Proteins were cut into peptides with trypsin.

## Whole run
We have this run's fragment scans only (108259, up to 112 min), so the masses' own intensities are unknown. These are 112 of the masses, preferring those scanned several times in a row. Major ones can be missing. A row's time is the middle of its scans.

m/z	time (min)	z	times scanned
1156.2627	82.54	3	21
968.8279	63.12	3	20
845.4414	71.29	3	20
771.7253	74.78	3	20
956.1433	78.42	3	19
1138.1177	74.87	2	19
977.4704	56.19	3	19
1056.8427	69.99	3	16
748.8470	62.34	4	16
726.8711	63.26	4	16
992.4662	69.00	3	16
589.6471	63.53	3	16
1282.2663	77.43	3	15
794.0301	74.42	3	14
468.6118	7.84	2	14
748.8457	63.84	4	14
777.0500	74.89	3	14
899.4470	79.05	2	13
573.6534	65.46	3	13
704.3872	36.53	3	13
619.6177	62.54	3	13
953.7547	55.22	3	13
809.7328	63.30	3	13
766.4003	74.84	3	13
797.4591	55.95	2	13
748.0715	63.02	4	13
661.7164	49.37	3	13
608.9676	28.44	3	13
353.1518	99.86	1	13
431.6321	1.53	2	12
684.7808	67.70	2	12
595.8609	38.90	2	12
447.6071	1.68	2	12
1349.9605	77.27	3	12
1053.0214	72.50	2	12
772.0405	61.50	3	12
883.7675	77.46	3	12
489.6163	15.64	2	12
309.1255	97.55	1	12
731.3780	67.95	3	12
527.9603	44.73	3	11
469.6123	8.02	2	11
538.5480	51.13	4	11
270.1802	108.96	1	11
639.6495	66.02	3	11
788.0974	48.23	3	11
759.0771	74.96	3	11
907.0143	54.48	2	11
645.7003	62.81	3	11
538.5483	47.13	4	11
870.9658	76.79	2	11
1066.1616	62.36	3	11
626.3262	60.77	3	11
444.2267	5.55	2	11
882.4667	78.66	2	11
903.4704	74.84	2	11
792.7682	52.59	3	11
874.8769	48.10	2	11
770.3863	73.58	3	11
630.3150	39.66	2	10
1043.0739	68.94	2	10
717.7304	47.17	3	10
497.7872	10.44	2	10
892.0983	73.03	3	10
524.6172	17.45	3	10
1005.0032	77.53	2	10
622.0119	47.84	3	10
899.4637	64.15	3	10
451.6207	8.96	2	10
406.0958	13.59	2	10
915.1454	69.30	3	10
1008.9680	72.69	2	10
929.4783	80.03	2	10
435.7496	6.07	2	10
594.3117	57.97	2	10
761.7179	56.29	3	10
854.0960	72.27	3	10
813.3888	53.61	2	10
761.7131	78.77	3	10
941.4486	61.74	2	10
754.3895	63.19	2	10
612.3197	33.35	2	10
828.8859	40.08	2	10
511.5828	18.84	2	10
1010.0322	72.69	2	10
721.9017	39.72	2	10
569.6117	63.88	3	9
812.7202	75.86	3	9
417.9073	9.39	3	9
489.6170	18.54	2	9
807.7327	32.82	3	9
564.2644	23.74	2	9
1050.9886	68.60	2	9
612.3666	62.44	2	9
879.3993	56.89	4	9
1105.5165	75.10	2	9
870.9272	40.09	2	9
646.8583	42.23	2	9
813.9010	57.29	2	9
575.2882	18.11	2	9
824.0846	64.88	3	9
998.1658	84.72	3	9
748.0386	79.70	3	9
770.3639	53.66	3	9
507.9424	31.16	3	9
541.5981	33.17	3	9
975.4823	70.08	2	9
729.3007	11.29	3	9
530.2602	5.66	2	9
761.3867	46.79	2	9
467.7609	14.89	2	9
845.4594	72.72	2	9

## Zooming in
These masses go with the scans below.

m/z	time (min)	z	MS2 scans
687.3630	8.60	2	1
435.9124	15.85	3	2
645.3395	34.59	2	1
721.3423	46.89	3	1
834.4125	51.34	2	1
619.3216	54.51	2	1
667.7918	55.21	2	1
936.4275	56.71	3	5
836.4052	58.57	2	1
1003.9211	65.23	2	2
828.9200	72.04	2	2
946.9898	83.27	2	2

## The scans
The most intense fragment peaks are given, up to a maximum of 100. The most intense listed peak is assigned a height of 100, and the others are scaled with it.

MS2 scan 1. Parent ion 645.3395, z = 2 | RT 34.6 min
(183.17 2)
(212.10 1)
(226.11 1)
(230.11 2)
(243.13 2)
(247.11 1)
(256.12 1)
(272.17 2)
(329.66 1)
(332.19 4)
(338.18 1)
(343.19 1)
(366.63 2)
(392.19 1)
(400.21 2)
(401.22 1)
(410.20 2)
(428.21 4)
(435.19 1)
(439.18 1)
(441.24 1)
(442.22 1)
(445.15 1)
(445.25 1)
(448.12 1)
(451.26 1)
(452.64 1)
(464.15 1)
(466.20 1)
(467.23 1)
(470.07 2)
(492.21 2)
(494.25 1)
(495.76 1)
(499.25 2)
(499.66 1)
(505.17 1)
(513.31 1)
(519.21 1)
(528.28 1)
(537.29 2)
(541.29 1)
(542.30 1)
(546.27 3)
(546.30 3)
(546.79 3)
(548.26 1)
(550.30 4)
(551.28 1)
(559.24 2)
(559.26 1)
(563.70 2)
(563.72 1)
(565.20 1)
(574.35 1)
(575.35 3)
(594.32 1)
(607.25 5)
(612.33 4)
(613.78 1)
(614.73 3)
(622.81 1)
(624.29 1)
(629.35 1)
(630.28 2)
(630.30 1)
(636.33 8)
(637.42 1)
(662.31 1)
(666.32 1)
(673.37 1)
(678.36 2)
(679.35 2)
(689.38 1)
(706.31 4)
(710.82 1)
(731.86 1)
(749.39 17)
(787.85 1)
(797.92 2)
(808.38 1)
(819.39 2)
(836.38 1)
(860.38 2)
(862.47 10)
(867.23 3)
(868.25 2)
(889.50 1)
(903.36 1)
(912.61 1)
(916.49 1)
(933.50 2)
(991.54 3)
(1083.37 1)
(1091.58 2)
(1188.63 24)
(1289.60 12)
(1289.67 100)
Assignments:
256.12,internal PTG
332.19,y(4)
343.19,internal TGAI
400.21,a(5)
410.20,b(5)-H2O
428.21,b(5)
495.76,y(11)^2
537.29,y(12)-H2O^2
541.29,b(6)
546.30,y(12)^2
550.30,y(6)
594.32,b(7)-H2O
612.33,b(7)
636.33,prec-H2O^2
678.36,y(7)
749.39,y(8)
862.47,y(9)
916.49,y(10)-NH3
933.50,y(10)
1091.58,y(12)
1188.63,y(13)
1289.67,prec
Sequence: TPTGAIAQFAAGGK
Probability: 99%

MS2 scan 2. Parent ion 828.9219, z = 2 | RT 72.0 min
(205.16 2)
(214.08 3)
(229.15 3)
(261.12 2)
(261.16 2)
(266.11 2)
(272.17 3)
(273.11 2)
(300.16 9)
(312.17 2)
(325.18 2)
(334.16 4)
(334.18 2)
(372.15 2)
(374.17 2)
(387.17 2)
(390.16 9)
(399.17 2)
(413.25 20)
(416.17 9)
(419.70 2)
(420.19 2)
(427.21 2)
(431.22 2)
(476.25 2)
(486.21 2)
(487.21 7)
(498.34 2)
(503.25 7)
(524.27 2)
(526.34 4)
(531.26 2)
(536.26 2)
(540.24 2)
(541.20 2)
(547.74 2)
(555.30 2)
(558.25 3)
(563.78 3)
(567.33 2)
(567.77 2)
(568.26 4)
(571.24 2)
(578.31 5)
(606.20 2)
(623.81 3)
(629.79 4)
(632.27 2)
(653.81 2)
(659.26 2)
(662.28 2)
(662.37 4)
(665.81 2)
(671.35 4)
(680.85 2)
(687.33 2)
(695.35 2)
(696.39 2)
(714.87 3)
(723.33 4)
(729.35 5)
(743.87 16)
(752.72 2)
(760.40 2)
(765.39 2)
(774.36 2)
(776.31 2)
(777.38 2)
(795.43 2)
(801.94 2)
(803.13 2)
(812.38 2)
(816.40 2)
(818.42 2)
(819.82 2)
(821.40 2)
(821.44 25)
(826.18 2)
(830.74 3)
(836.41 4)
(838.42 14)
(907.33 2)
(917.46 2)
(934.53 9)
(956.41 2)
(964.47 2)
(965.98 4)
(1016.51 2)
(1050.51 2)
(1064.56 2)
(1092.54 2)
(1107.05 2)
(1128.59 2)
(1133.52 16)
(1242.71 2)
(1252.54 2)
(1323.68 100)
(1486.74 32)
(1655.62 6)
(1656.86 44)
Assignments:
334.18,b(3)
372.15,internal PYE-H2O
390.16,internal PYE
427.21,internal EIPS
431.22,b(4)
503.25,internal PYEI
524.27,y(4)
687.33,internal PYEIPS
723.33,b(6)
743.87,y(12)^2
821.44,y(7)
836.41,b(7)
934.53,y(8)
1323.68,y(11)
1486.74,y(12)
Sequence: GIYPYEIPSIEFTK
Probability: 50%
Not ruled out: other (confidence 50%)

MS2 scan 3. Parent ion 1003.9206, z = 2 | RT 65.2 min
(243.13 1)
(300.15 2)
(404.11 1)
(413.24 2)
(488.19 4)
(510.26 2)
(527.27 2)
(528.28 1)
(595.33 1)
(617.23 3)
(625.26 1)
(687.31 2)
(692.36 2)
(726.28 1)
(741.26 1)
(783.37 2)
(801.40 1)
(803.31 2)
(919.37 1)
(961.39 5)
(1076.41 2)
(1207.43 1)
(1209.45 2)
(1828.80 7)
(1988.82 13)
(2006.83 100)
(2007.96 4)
Assignments:
413.24,b(4)
488.19,y(4)
510.26,b(5)-NH3
617.23,y(5)
687.31,b(6)
783.37,b(7)-NH3
803.31,y(6)
961.39,y(8)
1076.41,y(9)
1207.43,y(10)
1828.80,b(16)
2006.83,prec
Sequence: LGIENC[Carbamidomethyl]LMDGTWEHATC[Carbamidomethyl]
Probability: 99%

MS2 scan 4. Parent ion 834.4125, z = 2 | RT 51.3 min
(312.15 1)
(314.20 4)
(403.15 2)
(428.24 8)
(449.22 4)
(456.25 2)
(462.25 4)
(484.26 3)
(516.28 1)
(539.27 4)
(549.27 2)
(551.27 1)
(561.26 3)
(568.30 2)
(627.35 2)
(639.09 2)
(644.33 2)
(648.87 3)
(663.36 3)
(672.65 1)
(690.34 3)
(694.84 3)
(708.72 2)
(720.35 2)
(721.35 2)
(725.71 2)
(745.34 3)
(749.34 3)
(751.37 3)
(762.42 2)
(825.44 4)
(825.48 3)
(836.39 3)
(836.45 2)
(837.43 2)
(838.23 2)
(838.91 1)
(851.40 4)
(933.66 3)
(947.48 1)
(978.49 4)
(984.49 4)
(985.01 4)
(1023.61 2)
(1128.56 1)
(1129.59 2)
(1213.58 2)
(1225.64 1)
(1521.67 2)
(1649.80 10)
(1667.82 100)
Assignments:
456.25,b(5)
549.27,y(4)
690.34,b(7)
694.84,b(13)-H2O^2
721.35,y(6)
947.48,b(9)
978.49,y(8)
Sequence: GGLVESFKEATTWDK
Probability: 65%
Not ruled out: other (confidence 35%)

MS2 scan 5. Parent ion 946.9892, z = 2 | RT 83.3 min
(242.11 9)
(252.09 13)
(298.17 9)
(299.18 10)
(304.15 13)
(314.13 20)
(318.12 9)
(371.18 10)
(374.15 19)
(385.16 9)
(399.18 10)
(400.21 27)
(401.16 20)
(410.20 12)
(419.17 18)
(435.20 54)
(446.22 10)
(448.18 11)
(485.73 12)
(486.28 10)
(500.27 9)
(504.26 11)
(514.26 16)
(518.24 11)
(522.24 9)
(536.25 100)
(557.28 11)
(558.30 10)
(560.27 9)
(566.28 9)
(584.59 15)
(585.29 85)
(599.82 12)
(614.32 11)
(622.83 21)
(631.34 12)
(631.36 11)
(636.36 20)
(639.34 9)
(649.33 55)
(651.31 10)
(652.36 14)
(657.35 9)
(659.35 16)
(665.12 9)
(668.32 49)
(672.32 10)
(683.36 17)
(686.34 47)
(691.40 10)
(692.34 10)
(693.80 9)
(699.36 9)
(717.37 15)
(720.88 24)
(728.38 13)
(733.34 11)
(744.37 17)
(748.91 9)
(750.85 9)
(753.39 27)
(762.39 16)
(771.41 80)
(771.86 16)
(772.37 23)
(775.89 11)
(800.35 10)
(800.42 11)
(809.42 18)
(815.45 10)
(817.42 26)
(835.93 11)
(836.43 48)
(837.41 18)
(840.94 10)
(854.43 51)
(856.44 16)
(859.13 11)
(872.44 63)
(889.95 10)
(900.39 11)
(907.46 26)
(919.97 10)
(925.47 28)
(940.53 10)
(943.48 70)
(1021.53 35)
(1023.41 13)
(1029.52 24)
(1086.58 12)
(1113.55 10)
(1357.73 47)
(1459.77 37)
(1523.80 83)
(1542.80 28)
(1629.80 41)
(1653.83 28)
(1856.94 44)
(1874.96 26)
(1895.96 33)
Assignments:
400.21,b(4)
419.17,internal TTES
435.20,y(4)
514.26,b(5)
518.24,y(5)-H2O
536.25,y(5)
585.29,b(6)
631.34,y(6)-H2O
649.33,y(6)
668.32,b(7)-H2O
686.34,b(7)
854.43,b(9)-H2O
872.44,b(9)
925.47,b(10)-H2O
943.48,b(10)
1021.53,y(10)
1113.55,b(12)-H2O
1357.73,b(14)
1542.80,b(16)-NH3
Sequence: SALQNATSVASTLLTTESV
Probability: 99%

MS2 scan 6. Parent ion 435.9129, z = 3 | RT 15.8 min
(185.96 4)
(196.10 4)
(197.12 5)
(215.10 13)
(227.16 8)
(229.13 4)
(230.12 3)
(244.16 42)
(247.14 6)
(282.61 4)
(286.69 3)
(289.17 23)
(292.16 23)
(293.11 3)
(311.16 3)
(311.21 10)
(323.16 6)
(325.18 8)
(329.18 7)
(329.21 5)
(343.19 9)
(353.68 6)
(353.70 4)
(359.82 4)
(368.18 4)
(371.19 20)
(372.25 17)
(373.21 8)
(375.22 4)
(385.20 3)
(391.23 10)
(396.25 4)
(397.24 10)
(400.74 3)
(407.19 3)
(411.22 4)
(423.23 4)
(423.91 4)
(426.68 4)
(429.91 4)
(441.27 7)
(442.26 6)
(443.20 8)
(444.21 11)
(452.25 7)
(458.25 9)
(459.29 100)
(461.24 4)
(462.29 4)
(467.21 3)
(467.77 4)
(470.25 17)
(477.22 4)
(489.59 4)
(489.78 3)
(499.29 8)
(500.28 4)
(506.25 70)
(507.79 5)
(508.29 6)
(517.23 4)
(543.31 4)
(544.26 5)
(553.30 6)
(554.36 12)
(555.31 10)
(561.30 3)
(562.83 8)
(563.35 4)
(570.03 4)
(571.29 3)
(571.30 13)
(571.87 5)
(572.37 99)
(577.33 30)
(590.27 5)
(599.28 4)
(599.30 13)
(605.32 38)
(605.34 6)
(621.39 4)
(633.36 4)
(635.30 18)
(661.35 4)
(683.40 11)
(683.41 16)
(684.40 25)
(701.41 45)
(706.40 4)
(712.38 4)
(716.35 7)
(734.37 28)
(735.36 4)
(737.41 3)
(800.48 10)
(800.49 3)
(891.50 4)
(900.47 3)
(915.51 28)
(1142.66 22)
Assignments:
244.16,y(2)
286.69,y(5)^2
292.16,b(2)
343.19,internal KVD
372.25,y(3)
373.21,b(3)-H2O
391.23,b(3)
400.74,y(7)^2
429.91,prec-H2O^3
442.26,y(4)-NH3
458.25,y(8)^2
459.29,y(4)
506.25,b(4)
507.79,y(9)^2
554.36,y(5)-H2O
562.83,y(10)-H2O^2
571.30,b(10)-H2O^2
572.37,y(5)
577.33,a(5)
605.32,b(5)
683.41,y(6)-H2O
701.41,y(6)
716.35,b(6)-H2O
800.48,y(7)
915.51,y(8)
1142.66,y(10)
Sequence: YKVDVELSKPK
Probability: 99%

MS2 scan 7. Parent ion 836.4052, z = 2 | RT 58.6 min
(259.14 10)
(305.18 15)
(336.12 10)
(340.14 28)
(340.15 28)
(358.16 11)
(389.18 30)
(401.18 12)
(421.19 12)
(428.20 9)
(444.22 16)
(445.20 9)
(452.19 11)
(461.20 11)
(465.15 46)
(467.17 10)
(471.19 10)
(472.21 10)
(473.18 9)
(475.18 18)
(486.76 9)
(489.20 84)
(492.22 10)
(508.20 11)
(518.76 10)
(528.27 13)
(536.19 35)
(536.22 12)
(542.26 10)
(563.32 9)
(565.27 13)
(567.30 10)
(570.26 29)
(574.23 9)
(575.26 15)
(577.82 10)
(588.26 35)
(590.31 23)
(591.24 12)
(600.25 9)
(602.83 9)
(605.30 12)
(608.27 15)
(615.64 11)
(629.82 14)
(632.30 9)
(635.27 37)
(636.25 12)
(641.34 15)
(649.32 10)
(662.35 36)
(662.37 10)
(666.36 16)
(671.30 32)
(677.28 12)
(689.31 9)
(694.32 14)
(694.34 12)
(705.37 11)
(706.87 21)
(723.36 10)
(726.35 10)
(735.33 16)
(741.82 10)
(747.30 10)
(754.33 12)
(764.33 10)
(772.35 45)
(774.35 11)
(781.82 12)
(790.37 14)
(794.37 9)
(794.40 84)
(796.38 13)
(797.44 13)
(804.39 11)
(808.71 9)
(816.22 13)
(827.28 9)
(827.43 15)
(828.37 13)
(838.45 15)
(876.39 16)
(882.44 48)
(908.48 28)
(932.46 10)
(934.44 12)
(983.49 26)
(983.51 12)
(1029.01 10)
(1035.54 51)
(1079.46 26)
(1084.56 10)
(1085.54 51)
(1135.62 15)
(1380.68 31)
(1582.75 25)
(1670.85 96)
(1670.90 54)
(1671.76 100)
Assignments:
340.15,b(3)-H2O
358.16,b(3)
471.19,b(4)-H2O
489.20,b(4)
570.26,b(5)-H2O
588.26,b(5)
632.30,b(12)-H2O^2
641.34,y(6)
671.30,b(6)-H2O
689.31,b(6)
772.35,b(7)-H2O
790.37,b(7)
882.44,y(9)
983.49,y(10)
1084.56,y(11)
1380.68,b(13)
1582.75,b(15)
Sequence: EIDMVTTPSGHLVAMA
Probability: 99%

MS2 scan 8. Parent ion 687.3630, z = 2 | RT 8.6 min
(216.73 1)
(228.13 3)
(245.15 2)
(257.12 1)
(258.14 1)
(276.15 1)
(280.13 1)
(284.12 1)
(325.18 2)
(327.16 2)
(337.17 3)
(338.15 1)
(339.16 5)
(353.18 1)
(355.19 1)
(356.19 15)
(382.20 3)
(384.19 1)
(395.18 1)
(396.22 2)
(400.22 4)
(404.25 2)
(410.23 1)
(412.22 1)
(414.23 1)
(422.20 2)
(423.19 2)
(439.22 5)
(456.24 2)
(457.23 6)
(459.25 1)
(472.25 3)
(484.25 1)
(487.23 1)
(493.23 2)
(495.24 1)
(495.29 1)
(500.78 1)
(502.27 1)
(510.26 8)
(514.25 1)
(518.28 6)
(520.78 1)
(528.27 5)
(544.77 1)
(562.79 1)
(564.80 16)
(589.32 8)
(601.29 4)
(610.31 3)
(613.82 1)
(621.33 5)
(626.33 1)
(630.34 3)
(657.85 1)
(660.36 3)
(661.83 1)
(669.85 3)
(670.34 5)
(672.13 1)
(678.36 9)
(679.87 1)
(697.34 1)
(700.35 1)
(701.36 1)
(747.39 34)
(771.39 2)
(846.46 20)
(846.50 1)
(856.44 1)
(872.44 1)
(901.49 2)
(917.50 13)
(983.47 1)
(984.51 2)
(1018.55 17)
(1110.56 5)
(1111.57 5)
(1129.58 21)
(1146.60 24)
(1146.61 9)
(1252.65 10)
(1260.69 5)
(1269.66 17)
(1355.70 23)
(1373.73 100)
Assignments:
228.13,b(2)
257.12,internal AAN
258.14,y(2)-H2O
339.16,b(3)-NH3
356.19,b(3)
400.22,internal QTAV
404.25,y(3)
439.22,b(4)-H2O
457.23,b(4)
459.25,y(9)^2
500.78,y(10)-H2O^2
510.26,b(5)-H2O
518.28,y(4)
528.27,b(5)
564.80,y(11)-H2O^2
589.32,y(5)
610.31,b(6)-NH3
621.33,y(12)-H2O^2
630.34,y(12)^2
660.36,y(6)
678.36,prec-H2O^2
697.34,b(7)-NH3
747.39,y(7)
846.46,y(8)
856.44,b(9)
917.50,y(9)
1018.55,y(10)
1129.58,y(11)-NH3
1146.61,y(11)
1373.73,prec
Sequence: NLQTAVSAANKEK
Probability: 99%

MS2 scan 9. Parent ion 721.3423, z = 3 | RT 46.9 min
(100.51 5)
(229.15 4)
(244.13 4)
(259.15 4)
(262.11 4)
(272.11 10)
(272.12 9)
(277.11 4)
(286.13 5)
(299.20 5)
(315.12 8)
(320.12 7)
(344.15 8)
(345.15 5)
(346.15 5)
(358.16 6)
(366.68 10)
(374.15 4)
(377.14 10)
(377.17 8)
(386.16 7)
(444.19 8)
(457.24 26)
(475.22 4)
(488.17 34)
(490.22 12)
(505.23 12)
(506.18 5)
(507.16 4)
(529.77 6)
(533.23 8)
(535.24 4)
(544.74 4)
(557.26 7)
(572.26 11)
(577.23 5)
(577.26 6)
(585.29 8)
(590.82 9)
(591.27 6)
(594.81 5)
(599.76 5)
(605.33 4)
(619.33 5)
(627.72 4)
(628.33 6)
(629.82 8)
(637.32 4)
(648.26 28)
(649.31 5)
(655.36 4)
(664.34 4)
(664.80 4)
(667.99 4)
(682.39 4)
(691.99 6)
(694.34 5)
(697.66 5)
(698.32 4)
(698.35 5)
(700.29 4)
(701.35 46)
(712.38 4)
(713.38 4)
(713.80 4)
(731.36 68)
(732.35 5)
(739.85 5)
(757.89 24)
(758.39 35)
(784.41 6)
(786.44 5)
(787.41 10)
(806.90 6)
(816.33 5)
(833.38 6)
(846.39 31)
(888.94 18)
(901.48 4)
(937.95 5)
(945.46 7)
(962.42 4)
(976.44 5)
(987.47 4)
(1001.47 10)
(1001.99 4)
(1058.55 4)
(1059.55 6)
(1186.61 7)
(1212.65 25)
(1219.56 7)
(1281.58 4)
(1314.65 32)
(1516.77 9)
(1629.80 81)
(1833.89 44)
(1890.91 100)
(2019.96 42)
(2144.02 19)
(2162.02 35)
Assignments:
244.13,a(3)
272.12,b(3)
320.12,internal GFD
344.15,internal SGAQ
377.17,y(3)
386.16,b(5)
529.77,y(9)^2
533.23,b(6)
585.29,y(10)-NH3^2
648.26,b(7)
649.31,y(12)-NH3^2
701.35,y(13)^2
731.36,y(6)
757.89,y(14)^2
758.39,y(14)^2 iso1
806.90,y(15)-NH3^2
846.39,y(7)
888.94,y(16)^2
945.46,y(8)
976.44,b(11)
1001.47,y(19)-H2O^2
1058.55,y(9)
1186.61,y(10)
1314.65,y(12)
1629.80,y(15)
1833.89,y(17)
1890.91,y(18)
2019.96,y(19)
2162.02,prec
Sequence: AAEGGFDISGAQIVDPEKSDR
Probability: 99%

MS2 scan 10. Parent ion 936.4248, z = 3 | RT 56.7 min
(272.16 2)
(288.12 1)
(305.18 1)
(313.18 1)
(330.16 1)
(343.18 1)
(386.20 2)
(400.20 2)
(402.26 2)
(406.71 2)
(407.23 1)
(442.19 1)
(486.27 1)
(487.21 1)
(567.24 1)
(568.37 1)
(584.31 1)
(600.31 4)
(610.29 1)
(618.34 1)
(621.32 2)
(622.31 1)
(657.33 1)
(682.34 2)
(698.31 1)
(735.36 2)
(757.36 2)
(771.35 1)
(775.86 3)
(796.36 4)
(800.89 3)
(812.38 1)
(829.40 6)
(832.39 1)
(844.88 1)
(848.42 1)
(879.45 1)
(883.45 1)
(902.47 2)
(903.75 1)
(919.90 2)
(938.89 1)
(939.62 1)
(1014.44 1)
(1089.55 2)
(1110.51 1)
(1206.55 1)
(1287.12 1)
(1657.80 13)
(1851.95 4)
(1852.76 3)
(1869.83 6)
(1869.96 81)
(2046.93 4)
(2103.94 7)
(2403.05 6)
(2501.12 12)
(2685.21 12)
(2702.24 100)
Assignments: none made
Sequence: unknown

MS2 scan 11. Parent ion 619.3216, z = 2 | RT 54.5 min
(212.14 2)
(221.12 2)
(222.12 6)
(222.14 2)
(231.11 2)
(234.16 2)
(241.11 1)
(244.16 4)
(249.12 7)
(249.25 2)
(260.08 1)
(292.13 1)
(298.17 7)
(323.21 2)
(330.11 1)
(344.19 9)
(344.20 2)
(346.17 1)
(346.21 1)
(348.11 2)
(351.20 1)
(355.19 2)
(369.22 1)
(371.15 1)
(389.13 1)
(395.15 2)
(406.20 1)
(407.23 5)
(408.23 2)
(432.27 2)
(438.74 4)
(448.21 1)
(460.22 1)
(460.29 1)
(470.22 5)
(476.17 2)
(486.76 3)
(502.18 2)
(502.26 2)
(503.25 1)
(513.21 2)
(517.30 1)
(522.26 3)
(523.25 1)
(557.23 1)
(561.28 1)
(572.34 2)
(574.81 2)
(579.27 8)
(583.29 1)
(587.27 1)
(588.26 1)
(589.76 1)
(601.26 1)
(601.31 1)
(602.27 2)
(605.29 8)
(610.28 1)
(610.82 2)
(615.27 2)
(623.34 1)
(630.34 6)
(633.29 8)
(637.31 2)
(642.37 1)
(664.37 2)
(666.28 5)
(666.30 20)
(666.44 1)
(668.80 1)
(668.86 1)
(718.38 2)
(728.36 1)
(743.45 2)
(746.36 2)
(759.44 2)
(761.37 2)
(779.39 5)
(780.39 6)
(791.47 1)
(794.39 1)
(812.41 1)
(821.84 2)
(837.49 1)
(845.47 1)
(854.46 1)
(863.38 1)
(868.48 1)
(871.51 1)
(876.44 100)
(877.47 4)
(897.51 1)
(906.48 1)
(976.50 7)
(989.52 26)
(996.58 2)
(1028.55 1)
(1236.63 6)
Assignments:
231.11,b(2)-H2O
244.16,y(2)
249.12,b(2)
298.17,internal PIS
344.20,b(3)-H2O
407.23,y(3)
470.22,internal PISGD
486.76,y(9)-NH3^2
522.26,y(4)
572.34,b(5)
579.27,y(5)
610.82,prec-NH3^2
633.29,internal PISGDY
666.30,y(6)
761.37,y(7)-H2O
779.39,y(7)
876.44,y(8)
989.52,y(9)
Sequence: FTLPISGDYPK
Probability: 99%

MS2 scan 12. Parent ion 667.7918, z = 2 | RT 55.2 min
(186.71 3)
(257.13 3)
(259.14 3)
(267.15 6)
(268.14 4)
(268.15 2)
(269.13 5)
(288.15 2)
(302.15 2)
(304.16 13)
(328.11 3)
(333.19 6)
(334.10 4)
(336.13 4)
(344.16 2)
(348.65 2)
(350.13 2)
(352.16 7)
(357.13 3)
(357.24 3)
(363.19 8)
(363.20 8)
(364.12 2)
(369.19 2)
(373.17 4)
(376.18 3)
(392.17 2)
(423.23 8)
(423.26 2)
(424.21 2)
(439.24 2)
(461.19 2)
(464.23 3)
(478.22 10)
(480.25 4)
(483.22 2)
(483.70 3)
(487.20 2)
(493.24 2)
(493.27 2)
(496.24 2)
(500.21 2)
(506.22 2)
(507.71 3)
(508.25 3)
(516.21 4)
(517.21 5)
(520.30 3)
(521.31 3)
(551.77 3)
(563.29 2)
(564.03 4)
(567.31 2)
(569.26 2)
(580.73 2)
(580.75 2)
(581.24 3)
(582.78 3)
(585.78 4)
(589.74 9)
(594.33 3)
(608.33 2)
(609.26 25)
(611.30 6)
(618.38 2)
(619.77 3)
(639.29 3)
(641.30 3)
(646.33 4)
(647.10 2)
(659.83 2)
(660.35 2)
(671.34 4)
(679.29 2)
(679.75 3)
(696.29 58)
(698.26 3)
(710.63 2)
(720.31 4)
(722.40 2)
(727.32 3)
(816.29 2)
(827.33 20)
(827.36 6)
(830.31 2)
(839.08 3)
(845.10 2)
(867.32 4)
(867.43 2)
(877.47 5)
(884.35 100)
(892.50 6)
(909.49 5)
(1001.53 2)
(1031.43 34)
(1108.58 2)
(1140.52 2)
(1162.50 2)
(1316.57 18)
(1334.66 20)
Assignments:
259.14,y(2)-NH3
304.16,b(3)
334.10,internal SMD
336.13,internal FGM
348.65,y(6)^2
352.16,internal FFG
363.19,y(3)
461.19,y(4)-NH3
478.22,y(4)
480.25,a(5)
508.25,b(5)
516.21,y(9)^2
580.75,y(10)-H2O^2
581.24,y(10)-H2O^2 iso1
589.74,y(10)^2
609.26,y(5)
611.30,a(6)
639.29,b(6)
696.29,y(6)
827.33,y(7)
867.32,y(8)-NH3
884.35,y(8)
1031.43,y(9)
Sequence: GVFFGMSMDSTR
Probability: 99%

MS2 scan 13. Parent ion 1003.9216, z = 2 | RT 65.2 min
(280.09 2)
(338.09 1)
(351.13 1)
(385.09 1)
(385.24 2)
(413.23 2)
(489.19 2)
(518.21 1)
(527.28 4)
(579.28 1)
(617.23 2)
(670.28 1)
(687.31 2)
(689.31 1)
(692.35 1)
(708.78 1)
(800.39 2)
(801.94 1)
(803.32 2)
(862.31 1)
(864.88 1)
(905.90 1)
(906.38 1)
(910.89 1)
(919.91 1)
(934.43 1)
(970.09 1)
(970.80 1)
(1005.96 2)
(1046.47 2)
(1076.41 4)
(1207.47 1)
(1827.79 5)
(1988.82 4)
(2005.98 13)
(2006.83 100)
Same precursor as scan 3 and at about the same time. Shared peaks include scan 3's b(4), b(6), y(5), y(6) and y(9).
Assignments:
280.09,y(2)
351.13,y(3)
385.24,a(4)
413.23,b(4)
527.28,b(5)
617.23,y(5)
670.28,b(6)-NH3
687.31,b(6)
800.39,b(7)
803.32,y(6)
862.31,y(14)^2
905.90,b(16)-H2O^2
906.38,b(16)-NH3^2
1046.47,b(9)
1076.41,y(9)
1207.47,y(10)
2006.83,prec
Sequence: LGIENC[Carbamidomethyl]LMDGTWEHATC[Carbamidomethyl]
Probability: 99%

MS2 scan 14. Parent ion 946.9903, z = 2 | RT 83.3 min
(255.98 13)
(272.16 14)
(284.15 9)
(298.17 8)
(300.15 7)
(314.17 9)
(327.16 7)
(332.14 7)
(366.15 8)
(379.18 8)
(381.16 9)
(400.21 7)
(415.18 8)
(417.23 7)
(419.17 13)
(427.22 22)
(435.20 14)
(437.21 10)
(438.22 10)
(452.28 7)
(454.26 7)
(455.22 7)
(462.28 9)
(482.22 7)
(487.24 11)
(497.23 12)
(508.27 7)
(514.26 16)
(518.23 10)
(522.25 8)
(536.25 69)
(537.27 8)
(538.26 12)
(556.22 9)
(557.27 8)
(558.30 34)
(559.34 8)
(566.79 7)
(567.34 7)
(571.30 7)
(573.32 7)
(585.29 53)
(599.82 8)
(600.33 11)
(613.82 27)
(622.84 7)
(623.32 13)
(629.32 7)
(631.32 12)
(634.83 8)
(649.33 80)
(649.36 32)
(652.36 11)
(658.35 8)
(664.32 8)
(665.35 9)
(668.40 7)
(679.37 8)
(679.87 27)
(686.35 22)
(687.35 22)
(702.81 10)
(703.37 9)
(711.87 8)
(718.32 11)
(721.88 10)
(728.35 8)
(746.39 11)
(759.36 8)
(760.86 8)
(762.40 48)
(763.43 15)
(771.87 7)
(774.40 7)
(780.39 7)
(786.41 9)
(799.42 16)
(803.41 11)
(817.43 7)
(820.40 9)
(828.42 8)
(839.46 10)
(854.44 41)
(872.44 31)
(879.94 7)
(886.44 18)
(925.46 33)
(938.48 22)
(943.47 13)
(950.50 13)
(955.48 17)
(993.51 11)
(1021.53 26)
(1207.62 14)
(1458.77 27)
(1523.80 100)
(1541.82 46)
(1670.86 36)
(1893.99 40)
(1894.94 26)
The same precursor as scan 5 and at about the same time. Recurring here: scan 5's b(6), b(7), b(9), b(10), y(4), y(5), y(6) and y(10).
Assignments:
272.16,b(3)
332.14,internal TTE
400.21,b(4)
415.18,internal QNAT
419.17,internal TTES
435.20,y(4)
497.23,b(5)-NH3
514.26,b(5)
518.23,y(5)-H2O
536.25,y(5)
585.29,b(6)
631.32,y(6)-H2O
649.33,y(6)
686.35,b(7)
762.40,y(7)
854.44,b(9)-H2O
872.44,b(9)
925.46,b(10)-H2O
938.48,prec-NH3^2
943.47,b(10)
950.50,y(9)
1021.53,y(10)
1207.62,y(12)
1458.77,b(15)
1541.82,b(16)-H2O
1670.86,b(17)-H2O
Sequence: SALQNATSVASTLLTTESV
Probability: 99%

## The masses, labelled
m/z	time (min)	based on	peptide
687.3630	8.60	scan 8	NLQTAVSAANKEK
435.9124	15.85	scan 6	YKVDVELSKPK
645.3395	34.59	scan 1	TPTGAIAQFAAGGK
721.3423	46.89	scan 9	AAEGGFDISGAQIVDPEKSDR
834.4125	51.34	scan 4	GGLVESFKEATTWDK (uncertain)
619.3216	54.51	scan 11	FTLPISGDYPK
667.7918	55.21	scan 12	GVFFGMSMDSTR
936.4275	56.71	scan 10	no label
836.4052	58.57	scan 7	EIDMVTTPSGHLVAMA
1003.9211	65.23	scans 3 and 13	LGIENC[Carbamidomethyl]LMDGTWEHATC[Carbamidomethyl]
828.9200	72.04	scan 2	GIYPYEIPSIEFTK (uncertain)
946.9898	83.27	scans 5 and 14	SALQNATSVASTLLTTESV